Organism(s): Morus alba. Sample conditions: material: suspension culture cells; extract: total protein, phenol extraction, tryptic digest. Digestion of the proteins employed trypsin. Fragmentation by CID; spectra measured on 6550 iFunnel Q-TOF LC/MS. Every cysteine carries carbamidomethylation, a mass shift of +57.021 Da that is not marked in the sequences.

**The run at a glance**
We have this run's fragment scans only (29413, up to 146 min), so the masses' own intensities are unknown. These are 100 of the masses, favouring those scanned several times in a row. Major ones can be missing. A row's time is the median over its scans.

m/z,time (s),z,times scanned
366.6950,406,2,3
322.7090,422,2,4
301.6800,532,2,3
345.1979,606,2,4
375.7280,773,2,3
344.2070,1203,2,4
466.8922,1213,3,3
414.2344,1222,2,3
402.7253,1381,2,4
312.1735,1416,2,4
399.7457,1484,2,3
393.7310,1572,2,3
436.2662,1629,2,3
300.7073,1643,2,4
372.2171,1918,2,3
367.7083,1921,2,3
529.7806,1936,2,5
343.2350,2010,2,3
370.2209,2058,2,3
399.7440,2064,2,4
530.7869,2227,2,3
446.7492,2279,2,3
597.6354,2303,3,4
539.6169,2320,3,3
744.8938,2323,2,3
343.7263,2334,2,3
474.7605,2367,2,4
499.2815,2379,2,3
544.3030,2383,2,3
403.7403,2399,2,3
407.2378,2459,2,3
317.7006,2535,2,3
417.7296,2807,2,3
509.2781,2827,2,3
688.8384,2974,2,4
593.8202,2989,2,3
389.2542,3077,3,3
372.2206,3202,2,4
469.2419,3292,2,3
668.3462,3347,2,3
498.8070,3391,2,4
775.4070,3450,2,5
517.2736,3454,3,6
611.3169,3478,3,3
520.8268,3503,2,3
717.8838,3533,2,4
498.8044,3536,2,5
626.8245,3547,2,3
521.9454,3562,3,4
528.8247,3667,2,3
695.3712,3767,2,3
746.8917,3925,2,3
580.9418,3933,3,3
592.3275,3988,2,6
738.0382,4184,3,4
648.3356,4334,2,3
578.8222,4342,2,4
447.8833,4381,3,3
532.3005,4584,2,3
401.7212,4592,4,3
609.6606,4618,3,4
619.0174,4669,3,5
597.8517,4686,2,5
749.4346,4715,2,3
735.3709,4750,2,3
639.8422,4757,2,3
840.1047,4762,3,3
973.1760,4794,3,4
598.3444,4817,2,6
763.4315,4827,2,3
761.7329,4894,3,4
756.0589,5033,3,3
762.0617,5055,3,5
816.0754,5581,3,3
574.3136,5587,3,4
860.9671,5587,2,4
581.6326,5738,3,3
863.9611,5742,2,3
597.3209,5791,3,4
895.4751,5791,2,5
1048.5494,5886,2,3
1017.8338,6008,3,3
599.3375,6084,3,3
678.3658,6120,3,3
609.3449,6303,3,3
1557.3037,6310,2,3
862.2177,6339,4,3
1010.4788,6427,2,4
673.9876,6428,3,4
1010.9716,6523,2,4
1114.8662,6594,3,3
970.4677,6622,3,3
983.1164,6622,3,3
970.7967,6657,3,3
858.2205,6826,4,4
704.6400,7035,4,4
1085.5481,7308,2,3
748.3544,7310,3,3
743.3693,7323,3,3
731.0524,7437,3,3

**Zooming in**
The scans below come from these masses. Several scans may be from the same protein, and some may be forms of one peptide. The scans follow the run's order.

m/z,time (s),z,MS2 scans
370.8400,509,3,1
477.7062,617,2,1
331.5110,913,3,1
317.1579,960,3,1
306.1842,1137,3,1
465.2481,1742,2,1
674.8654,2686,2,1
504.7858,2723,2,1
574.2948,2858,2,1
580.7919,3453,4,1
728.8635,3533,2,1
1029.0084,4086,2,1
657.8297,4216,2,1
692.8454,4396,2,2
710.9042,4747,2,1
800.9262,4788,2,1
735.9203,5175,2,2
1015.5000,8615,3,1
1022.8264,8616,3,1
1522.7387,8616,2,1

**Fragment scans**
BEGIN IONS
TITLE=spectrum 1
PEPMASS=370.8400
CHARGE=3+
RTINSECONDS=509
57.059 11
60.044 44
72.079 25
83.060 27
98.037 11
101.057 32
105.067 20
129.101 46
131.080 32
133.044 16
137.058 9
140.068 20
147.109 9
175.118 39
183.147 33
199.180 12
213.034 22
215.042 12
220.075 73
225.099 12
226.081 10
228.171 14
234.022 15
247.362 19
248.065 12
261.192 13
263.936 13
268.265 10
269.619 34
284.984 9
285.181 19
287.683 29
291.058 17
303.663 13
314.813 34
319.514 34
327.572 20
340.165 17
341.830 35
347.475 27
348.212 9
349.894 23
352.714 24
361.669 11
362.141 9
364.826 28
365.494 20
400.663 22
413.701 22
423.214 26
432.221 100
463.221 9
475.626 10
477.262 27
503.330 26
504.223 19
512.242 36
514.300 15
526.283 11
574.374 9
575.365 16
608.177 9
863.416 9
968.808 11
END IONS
Best match: SCCEASLKR (prob. 99%)
Peaks accounted for:
a1	60.044
y1	175.118
a2	220.075
b2	248.065
y5^2	287.683
y7-H2O^2	423.214
y7^2	432.221
y4	503.330
y8^2	512.242
y5	574.374
b5	608.177

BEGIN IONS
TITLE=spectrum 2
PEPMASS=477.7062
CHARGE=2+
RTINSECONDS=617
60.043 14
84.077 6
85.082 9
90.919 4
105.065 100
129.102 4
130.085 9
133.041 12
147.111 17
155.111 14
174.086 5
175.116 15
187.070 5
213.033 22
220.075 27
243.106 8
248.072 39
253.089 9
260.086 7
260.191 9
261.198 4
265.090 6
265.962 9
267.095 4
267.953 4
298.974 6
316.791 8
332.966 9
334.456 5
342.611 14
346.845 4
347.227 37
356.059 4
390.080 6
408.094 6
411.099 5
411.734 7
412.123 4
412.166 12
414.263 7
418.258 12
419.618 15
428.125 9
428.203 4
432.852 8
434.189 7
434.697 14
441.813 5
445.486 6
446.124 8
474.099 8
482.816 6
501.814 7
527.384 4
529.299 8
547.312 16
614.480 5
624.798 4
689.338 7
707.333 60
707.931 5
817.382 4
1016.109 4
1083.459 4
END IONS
Relative to scan 1, this peptide measures about 156.10 Da lighter. Recurring here: scan 1's b2. Moved by the same mass, divided by the ion's charge: that scan's y4 to 347.227 (y3 here), y8^2 to 434.189 (y7^2 here).
Best match: SCCEASLK (prob. 99%)
Peaks accounted for:
a1	60.043
y1-H2O	129.102
y1-NH3	130.085
immonium C(cam)	133.041
y1	147.111
a2	220.075
b2	248.072
y2	260.191
y3	347.227
b3-H2O	390.080
b3	408.094
y4	418.258
y7^2	434.189
y5-H2O	529.299
y5	547.312
y6-H2O	689.338
y6	707.333

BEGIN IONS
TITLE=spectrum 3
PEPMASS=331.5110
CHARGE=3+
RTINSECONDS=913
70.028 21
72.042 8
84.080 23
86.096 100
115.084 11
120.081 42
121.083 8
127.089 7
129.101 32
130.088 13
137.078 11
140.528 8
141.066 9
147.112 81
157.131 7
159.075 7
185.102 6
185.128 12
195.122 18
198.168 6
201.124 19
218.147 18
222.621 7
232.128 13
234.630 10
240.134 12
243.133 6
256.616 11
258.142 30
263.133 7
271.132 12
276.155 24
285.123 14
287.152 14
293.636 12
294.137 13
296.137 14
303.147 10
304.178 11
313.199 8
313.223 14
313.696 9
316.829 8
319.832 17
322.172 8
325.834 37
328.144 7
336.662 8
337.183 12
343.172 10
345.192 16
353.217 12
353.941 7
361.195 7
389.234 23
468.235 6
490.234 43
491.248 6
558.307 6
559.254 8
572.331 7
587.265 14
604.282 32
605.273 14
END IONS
Best match: FRGENLEK (prob. 99%)
Peaks accounted for:
immonium K-NH3	84.080
immonium L/I	86.096
immonium F	120.081
immonium F isotope	121.083
y1-H2O	129.101
y1-NH3	130.088
y1	147.112
y3^2	195.122
y4-H2O^2	243.133
y2-H2O	258.142
y2	276.155
b2-NH3	287.152
b5-H2O^2	293.636
b5-NH3^2	294.137
b2	304.178
parent-NH3^3	325.834
y6-NH3^2	336.662
RGE internal	343.172
b3	361.195
y3	389.234
b4	490.234
b5-NH3	587.265
b5	604.282

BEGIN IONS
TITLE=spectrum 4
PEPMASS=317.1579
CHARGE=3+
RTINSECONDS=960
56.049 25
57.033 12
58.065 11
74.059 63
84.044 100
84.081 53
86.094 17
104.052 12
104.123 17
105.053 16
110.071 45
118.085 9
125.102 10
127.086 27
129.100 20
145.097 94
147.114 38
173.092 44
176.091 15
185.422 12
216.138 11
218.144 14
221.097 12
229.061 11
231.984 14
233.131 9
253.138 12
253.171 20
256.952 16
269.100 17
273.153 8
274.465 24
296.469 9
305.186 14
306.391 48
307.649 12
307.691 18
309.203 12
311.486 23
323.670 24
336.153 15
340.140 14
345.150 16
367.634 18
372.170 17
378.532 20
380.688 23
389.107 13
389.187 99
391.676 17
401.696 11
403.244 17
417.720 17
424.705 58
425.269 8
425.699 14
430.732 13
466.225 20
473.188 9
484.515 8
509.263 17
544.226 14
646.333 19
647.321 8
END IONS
Best match: TAMHGFSAK (prob. 99%)
Peaks accounted for:
y1^2	74.059
immonium K-NH3	84.081
immonium M	104.052
immonium H	110.071
y1-H2O	129.100
a2	145.097
y1	147.114
b2	173.092
b4^2	221.097
y3	305.186
parent-NH3^3	311.486
y6^2	323.670
y7^2	389.187
y8^2	424.705
y5	509.263
y6	646.333

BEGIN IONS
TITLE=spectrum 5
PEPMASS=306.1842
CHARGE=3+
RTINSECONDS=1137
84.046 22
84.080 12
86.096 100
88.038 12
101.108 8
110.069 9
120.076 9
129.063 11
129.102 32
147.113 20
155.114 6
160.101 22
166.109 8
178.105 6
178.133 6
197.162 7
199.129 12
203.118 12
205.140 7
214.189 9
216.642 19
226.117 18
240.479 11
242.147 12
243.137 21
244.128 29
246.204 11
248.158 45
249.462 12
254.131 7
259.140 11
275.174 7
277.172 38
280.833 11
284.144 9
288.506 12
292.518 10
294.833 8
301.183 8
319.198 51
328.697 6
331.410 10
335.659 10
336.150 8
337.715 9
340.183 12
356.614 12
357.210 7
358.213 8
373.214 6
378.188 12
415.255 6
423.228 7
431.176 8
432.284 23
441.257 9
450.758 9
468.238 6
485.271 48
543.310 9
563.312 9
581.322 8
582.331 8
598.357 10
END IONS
Best match: DKIQLATK (prob. 90%)
Peaks accounted for:
immonium K-NH3	84.080
immonium L/I	86.096
a1	88.038
immonium K	101.108
y1-H2O	129.102
y1	147.113
y3^2	160.101
y4^2	216.642
b2-H2O	226.117
IQ internal	242.147
b4^2	243.137
b2	244.128
y2	248.158
y3-H2O	301.183
y3	319.198
y6-NH3^2	328.697
b3-NH3	340.183
b3	357.210
y4-NH3	415.255
y4	432.284
b4-NH3	468.238
b4	485.271
y5-NH3	543.310
b5-NH3	581.322
b5	598.357

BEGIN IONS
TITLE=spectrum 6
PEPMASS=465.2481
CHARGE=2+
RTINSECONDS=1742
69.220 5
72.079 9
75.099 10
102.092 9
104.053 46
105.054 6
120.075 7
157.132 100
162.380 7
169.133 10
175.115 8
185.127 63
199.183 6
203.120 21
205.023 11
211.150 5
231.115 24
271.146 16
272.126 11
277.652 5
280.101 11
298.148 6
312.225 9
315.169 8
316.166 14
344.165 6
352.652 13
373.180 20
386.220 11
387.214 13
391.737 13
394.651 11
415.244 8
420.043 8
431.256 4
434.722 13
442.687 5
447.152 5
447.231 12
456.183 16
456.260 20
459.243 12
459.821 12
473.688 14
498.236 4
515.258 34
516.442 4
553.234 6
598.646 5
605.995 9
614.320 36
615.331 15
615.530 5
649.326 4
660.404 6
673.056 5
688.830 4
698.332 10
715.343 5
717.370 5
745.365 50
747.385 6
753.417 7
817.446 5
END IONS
Best match: AIMVEPNR (prob. 90%)
Peaks accounted for:
immonium V	72.079
immonium M	104.053
a2	157.132
y1	175.115
b2	185.127
MV-CO internal	203.120
MV internal	231.115
b3	316.166
y6^2	373.180
y3	386.220
b4	415.244
y4-NH3	498.236
y4	515.258
y5	614.320
y6	745.365

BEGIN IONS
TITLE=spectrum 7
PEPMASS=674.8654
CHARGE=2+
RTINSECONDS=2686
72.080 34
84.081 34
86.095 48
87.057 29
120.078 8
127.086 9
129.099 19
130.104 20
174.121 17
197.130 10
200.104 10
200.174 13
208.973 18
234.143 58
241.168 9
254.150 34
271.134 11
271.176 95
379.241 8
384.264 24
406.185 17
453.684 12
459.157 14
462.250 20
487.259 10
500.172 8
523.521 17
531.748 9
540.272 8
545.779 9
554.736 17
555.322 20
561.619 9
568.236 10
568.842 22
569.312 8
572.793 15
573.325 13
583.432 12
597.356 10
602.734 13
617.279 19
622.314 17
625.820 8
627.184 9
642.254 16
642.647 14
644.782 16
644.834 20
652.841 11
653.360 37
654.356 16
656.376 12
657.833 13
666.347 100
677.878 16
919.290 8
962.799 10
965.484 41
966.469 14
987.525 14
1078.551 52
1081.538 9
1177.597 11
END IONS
Best match: VK(carb)LGNQGFEVSK (prob. 80%); (carb)-VKLGNQGFEVSK (prob. 10%)
Peaks accounted for under the best match:
immonium V	72.080
immonium K-NH3	84.081
immonium L/I	86.095
immonium F	120.078
y2	234.143
b2-NH3	254.150
b2	271.176
b3	384.264
y4	462.250
b5	555.322
y6	666.347
y9	965.484
y10	1078.551

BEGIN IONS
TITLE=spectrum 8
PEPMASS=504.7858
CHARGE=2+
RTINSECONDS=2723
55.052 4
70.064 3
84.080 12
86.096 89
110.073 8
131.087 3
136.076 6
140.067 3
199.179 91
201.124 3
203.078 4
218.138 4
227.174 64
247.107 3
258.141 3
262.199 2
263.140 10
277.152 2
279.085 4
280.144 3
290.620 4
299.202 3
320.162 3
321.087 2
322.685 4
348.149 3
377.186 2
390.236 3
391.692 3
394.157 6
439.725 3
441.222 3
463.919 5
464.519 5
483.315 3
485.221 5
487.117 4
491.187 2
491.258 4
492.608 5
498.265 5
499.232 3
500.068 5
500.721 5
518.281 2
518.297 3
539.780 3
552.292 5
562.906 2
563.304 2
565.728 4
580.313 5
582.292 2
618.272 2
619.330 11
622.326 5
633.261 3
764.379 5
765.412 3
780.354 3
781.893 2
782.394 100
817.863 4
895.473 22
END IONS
Best match: ILYTELEK (prob. 85%)
Peaks accounted for:
immonium K-NH3	84.080
immonium L/I	86.096
immonium Y	136.076
a2	199.179
b2	227.174
y2-H2O	258.141
LY internal	277.152
b3	390.236
YTE internal	394.157
y7-NH3^2	439.725
y4	518.281
y5	619.330
y6-H2O	764.379
y6	782.394
y7	895.473

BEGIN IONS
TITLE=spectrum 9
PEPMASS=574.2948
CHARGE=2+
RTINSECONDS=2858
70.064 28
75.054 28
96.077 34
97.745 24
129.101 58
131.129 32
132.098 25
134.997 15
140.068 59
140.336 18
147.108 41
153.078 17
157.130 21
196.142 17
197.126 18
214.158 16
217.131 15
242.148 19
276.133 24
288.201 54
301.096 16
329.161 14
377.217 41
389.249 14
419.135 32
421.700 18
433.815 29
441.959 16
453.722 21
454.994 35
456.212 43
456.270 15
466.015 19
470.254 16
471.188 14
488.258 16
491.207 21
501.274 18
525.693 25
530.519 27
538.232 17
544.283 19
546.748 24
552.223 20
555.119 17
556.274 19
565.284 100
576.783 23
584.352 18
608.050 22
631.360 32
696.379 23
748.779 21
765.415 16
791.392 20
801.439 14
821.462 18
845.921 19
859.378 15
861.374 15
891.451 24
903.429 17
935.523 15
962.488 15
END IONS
Best match: QLDCELTLR (prob. 85%)
Peaks accounted for:
a2	214.158
b2	242.148
y2	288.201
y3	389.249
y7^2	453.722
parent-H2O^2	565.284
y6	791.392

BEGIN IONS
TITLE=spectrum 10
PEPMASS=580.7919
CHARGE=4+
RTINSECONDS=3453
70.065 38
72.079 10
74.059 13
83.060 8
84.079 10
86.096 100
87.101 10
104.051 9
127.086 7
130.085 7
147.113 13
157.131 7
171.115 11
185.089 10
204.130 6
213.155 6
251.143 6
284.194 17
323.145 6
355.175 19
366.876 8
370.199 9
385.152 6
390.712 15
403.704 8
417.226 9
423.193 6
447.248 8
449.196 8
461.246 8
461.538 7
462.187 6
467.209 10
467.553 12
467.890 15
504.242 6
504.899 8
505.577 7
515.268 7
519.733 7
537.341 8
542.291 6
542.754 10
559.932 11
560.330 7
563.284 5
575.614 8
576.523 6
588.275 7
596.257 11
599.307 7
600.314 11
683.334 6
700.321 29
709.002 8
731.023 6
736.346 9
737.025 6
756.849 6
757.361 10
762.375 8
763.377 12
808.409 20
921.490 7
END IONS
Best match: ICANHLVLPSMSVQEHAGNDK (prob. 90%)
Peaks accounted for:
immonium P	70.065
immonium V	72.079
y1^2	74.059
immonium L/I	86.096
immonium M	104.051
y1-NH3	130.085
y1	147.113
ANH internal	323.145
b6^2	355.175
b8^2	461.246
y13^3	467.209
y5	504.242
y14^3	504.899
y10^2	542.754
y16^3	575.614
parent-NH3^4	576.523
b5	596.257
y13^2	700.321
y20^3	736.346
y14^2	756.849
b7	808.409
b8	921.490
Probably mixed in: GILLYGPPGSGK (2+), giving b3 284.194, y6 542.291, y7 599.307, y8 762.375

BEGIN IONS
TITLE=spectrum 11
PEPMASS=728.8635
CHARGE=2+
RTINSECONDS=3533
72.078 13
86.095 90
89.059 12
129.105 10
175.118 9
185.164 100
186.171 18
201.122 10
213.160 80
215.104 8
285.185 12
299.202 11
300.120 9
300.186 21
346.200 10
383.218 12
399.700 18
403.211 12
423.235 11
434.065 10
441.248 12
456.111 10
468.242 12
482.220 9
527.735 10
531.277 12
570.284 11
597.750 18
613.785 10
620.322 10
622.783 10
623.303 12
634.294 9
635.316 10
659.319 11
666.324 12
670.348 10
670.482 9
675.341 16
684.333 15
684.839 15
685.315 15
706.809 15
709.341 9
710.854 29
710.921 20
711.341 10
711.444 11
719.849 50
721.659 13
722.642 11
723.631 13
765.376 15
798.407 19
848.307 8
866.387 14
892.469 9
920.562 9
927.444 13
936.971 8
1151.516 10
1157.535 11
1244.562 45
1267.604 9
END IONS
Best match: VLSTEEIDEHLTA (prob. 99%)
Peaks accounted for:
immonium V	72.078
immonium L/I	86.095
a2	185.164
LS internal	201.122
b2	213.160
b3	300.186
y7^2	399.700
y4-H2O	423.235
y4	441.248
y5	570.284
y11-H2O^2	613.785
y11^2	622.783
b6	659.319
b12-H2O^2	675.341
b12^2	684.333
b12^2 isotope	684.839
y6	685.315
parent-H2O^2	719.849
y7	798.407
y8	927.444
y10	1157.535
y11	1244.562

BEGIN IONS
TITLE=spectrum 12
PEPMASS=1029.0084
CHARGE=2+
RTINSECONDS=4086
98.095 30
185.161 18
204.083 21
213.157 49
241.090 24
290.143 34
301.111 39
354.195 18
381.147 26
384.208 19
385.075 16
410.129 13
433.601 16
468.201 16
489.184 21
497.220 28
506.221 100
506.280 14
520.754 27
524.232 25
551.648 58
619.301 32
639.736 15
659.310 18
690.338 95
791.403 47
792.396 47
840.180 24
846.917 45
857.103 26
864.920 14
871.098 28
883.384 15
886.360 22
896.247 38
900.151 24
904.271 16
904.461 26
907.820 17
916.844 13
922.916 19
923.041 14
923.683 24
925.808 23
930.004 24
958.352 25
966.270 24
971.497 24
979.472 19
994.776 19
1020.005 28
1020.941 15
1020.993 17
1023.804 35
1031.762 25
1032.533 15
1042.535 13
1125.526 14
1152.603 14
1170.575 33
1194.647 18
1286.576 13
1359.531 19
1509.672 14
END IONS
Against scan 11, the neutral mass is about 600.29 Da heavier. Recurring here: scan 11's b2 and b6. Moved by the same mass, divided by the ion's charge: that scan's y5 to 1170.575 (y10 here), y11^2 to 922.916 (y16^2 here).
Best match: VLSTEEIDEHLTAISERD (prob. 99%)
Peaks accounted for:
a2	185.161
b2	213.157
y2	290.143
y4-NH3	489.184
y4	506.221
y5	619.301
b6	659.310
y6	690.338
y7	791.403
y8	904.461
y16^2	922.916
y17^2	979.472
parent-H2O^2	1020.005
y10	1170.575

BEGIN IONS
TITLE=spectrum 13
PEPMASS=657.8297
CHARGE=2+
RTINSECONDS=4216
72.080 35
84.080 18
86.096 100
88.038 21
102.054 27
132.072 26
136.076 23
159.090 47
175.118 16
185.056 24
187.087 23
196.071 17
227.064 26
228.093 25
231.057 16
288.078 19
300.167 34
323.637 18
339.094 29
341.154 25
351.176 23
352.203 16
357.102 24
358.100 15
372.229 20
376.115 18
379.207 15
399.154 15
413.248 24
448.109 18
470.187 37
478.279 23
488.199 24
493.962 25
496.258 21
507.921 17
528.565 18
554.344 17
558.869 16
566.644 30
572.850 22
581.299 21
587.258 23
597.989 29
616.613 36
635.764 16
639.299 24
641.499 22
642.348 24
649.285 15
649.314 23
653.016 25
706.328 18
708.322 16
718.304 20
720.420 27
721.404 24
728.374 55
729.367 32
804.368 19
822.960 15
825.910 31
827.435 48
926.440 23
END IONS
Best match: DDGSLVSYVGFR (prob. 90%)
Peaks accounted for:
immonium V	72.080
immonium L/I	86.096
a1	88.038
immonium Y	136.076
y1	175.118
b2	231.057
b3	288.078
b4-H2O	357.102
y3	379.207
b5-H2O	470.187
y4	478.279
b5	488.199
b6	587.258
parent-NH3^2	649.314
y6	728.374
y7	827.435

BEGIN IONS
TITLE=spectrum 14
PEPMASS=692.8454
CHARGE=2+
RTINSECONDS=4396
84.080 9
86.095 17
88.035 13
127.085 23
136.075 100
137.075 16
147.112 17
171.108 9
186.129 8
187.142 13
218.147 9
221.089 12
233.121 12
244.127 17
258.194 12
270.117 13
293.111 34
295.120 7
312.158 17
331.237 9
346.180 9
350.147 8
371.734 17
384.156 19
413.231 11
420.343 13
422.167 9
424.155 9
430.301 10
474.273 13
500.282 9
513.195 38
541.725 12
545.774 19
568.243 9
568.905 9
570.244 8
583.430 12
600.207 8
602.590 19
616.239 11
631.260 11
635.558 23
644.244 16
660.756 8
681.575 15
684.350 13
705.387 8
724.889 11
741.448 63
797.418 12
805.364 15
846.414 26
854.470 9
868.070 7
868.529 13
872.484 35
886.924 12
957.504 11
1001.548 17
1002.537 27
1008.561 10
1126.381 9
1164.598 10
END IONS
Best match: YGYEMPVDVLAK (prob. 99%)
Peaks accounted for:
immonium K-NH3	84.080
immonium L/I	86.095
immonium Y	136.075
y1	147.112
y2	218.147
b2	221.089
y3	331.237
b3	384.156
YEM internal	424.155
y4	430.301
b4	513.195
a5	616.239
b5	644.244
y7	741.448
y8-H2O	854.470
y8	872.484
y9	1001.548
y10	1164.598

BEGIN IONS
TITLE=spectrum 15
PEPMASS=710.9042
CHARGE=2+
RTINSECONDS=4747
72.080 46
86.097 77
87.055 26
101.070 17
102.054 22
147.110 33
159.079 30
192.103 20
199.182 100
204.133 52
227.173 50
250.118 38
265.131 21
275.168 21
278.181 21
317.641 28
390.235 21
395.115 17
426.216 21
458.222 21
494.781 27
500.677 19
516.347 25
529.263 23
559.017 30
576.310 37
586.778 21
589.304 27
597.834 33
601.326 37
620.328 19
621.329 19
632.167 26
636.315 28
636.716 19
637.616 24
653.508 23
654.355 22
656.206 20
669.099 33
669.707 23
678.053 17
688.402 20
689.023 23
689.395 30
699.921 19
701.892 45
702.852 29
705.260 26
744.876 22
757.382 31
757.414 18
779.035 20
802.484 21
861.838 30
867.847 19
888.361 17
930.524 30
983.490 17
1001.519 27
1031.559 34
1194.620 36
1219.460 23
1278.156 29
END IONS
Against scan 8, the neutral mass is about 412.24 Da heavier. Recurring here: scan 8's b2 and b3. Shifted by that mass: scan 8's y4 to 930.524 (y8 here), y5 to 1031.559 (y9 here), y6 to 1194.620 (y10 here).
Best match: ILYTELEK(carb)LAGK (prob. 80%)
Peaks accounted for:
immonium L/I	86.097
immonium E	102.054
y1	147.110
a2	199.182
y2	204.133
b2	227.173
y3	275.168
b3	390.235
y10-NH3^2	589.304
b5	620.328
y11^2	654.355
y6	688.402
parent-H2O^2	701.892
y8	930.524
y9	1031.559
y10	1194.620

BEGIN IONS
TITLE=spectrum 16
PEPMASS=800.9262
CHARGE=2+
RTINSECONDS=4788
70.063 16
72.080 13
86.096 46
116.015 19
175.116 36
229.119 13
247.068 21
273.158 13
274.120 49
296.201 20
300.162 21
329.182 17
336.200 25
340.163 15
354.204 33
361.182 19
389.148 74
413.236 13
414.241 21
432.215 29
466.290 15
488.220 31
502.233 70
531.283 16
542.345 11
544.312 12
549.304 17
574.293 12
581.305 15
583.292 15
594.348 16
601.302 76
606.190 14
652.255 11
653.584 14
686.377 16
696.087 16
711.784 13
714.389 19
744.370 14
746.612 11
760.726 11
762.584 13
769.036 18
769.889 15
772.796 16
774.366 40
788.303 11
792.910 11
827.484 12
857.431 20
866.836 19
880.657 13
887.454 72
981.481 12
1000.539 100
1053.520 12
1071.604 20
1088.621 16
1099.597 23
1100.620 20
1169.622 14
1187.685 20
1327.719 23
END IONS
Best match: ICDLVLINEVAGER (prob. 99%)
Peaks accounted for:
immonium V	72.080
immonium L/I	86.096
y1	175.116
DL internal	229.119
b2	274.120
y3	361.182
b3	389.148
y4	432.215
b4	502.233
y5	531.283
b5-H2O	583.292
b5	601.302
b6	714.389
y13^2	744.370
y7	774.366
b7	827.484
y8	887.454
y9	1000.539
b9-NH3	1053.520
y10	1099.597
b10	1169.622
y12	1327.719

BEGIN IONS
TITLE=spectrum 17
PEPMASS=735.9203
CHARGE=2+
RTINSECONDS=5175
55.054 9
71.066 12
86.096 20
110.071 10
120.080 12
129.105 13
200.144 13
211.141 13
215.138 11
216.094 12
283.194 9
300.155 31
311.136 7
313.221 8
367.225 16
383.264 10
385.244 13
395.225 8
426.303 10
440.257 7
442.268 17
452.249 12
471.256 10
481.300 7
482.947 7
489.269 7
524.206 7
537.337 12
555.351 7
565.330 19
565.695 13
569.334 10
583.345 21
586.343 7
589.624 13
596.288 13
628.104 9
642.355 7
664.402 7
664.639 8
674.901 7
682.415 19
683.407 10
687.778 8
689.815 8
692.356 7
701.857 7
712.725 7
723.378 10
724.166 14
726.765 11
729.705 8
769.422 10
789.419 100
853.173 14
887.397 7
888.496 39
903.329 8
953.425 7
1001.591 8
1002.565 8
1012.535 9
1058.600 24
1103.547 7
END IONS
Best match: ELGIGIVPYSPLGR (prob. 90%)
Peaks accounted for:
immonium L/I	86.096
a2	215.138
b3	300.155
IGIV internal	383.264
b4-H2O	395.225
b5-H2O	452.249
a6	555.351
b6-H2O	565.330
b6	583.345
y11^2	586.343
b7-H2O	664.402
b7	682.415
y7	789.419
y8	888.496
y10	1058.600

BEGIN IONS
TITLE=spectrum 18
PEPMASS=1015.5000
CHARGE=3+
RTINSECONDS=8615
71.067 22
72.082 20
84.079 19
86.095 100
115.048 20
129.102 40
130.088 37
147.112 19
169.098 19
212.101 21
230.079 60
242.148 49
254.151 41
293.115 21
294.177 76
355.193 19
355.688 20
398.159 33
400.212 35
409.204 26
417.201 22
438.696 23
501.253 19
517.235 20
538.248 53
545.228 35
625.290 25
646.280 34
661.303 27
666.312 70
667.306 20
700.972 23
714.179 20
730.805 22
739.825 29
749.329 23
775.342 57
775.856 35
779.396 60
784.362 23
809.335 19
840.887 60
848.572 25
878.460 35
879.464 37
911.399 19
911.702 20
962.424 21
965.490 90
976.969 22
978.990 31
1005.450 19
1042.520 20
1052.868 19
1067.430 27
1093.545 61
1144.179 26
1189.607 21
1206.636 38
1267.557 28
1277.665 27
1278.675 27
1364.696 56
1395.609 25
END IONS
Best match: NDPAFTYEETVQTAISALQSVLQEDFK (prob. 99%)
Peaks accounted for:
immonium V	72.082
immonium L/I	86.095
y1-H2O	129.102
y1-NH3	130.088
y1	147.112
PA internal	169.098
b2	230.079
LQ internal	242.148
y2	294.177
b4	398.159
y3	409.204
a5	517.235
y4	538.248
b5	545.228
b6	646.280
y5	666.312
y6	779.396
b7	809.335
y7	878.460
y7 isotope	879.464
y8	965.490
b9	1067.430
y9	1093.545
y10-NH3	1189.607
y10	1206.636
b11	1267.557
y11	1277.665
y11 isotope	1278.675
y12	1364.696
b12	1395.609

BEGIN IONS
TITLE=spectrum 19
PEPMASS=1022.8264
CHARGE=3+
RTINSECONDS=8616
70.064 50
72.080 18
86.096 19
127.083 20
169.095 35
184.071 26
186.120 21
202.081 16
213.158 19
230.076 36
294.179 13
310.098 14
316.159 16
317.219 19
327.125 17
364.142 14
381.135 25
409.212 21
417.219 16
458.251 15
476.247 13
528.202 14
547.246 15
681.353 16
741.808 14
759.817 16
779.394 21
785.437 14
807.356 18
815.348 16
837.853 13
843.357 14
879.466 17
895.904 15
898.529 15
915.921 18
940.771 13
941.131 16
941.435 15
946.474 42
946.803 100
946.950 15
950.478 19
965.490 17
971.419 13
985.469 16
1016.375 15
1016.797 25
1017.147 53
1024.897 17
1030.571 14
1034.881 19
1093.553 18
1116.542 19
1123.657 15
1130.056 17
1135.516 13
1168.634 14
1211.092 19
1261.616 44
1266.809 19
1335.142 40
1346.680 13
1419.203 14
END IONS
Best match: NDPAFTYEETVQTAISALQSVLQEDFK + a sodium ion in place of a proton (+21.982 Da) (site open) (prob. 40%)
Peaks accounted for:
immonium P	70.064
immonium V	72.080
immonium L/I	86.096
a2	202.081
b2	230.076
y2	294.179
b3-NH3	310.098
b3	327.125
b4-NH3	381.135
y3	409.212
b5-NH3	528.202
y6	779.394
y8	965.490
parent-NH3^3	1017.147
y9	1093.553
y21^2	1211.092
y22^2	1261.616
y23^2	1335.142
y12-H2O	1346.680
y25^2	1419.203

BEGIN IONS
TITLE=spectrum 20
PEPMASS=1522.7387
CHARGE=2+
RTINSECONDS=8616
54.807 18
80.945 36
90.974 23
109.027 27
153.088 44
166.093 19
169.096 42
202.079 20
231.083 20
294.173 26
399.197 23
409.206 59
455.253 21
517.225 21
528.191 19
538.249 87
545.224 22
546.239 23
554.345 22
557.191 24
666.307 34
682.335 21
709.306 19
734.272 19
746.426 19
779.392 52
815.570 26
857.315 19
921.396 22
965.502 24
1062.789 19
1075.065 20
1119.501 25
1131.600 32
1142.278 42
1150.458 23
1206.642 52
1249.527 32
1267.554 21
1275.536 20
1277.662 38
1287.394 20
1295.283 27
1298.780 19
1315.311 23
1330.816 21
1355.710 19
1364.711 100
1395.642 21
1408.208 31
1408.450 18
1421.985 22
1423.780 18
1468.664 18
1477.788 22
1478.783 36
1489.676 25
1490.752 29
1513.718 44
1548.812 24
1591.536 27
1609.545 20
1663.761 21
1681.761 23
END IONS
The same neutral mass as scan 18, in a different charge state and at about the same time. The peaks in common include that scan's y3, y4, y5, y6, y8, y10, y11 and y12.
Best match: NDPAFTYEETVQTAISALQSVLQEDFK (prob. 90%)
Peaks accounted for:
a2	202.079
y3	409.206
y4	538.249
y5	666.307
y6	779.392
y8	965.502
b10-H2O	1150.458
y10	1206.642
b11-H2O	1249.527
b11	1267.554
y11	1277.662
y12	1364.711
y25^2	1408.208
y13	1477.788
y13 isotope	1478.783
parent-H2O^2	1513.718
y14	1548.812
b15-NH3	1663.761

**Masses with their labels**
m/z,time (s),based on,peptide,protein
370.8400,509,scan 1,SCCEASLKR,Putative aldo-keto reductase 1 (W9RQW4)
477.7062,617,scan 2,SCCEASLK,Putative aldo-keto reductase 1 (W9RQW4)
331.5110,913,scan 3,FRGENLEK,Putative aldo-keto reductase 1 (W9RQW4)
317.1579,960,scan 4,TAMHGFSAK,Inhibitor I9 domain-containing protein (W9S1E1)
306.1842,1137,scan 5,DKIQLATK,Putative aldo-keto reductase 1 (W9RQW4)
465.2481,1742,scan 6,AIMVEPNR,pyruvate decarboxylase (W9S7M4)
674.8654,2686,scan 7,VK(carb)LGNQGFEVSK (site uncertain),Putative aldo-keto reductase 1 (W9RQW4)
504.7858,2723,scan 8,ILYTELEK,Putative aldo-keto reductase 1 (W9RQW4)
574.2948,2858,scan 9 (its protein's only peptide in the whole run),QLDCELTLR,Biotin carboxyl carrier protein of acetyl-CoA carboxylase (W9R4P6) (rests on one peptide)
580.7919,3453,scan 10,ICANHLVLPSMSVQEHAGNDK,Ran-binding protein 1-b-like protein (W9RUR3)
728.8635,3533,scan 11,VLSTEEIDEHLTA,Proteasome subunit alpha type-6 (W9SHH6)
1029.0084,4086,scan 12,VLSTEEIDEHLTAISERD,Proteasome subunit alpha type-6 (W9SHH6)
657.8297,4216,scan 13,DDGSLVSYVGFR,Glutamate dehydrogenase (W9S9M7)
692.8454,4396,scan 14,YGYEMPVDVLAK,Proteasome subunit alpha type-6 (W9SHH6)
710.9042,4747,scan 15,ILYTELEK(carb)LAGK (uncertain),"Putative aldo-keto reductase 1 (W9RQW4), if the peptide is right"
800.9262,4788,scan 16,ICDLVLINEVAGER,Putative aldo-keto reductase 1 (W9RQW4)
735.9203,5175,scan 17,ELGIGIVPYSPLGR,Putative aldo-keto reductase 1 (W9RQW4)
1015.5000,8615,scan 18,NDPAFTYEETVQTAISALQSVLQEDFK,Proteasome subunit alpha type-6 (W9SHH6)
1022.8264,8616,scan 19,NDPAFTYEETVQTAISALQSVLQEDFK + a sodium ion in place of a proton (+21.982 Da) (site open) (only a guess),"Proteasome subunit alpha type-6 (W9SHH6), if the peptide is right"
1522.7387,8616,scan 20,NDPAFTYEETVQTAISALQSVLQEDFK,Proteasome subunit alpha type-6 (W9SHH6)

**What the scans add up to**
- Scans 1, 2, 3, 5, 7, 8, 16 and 17: 8 peptides of Putative aldo-keto reductase 1 (L484_024588, W9RQW4, Morus notabilis). These scans cover residues 11-22, 83-90, 112-120, 202-215, 239-246, 249-256 and 311-324 of its 694 residues. Scan 15 may belong here too.
- Scans 11, 12, 14, 18 and 20: 4 peptides of Proteasome subunit alpha type-6 (L484_008166, W9SHH6, Morus notabilis). These scans cover residues 158-169, 238-264 and 282-299 of its 299 residues. Scan 19 may belong here too.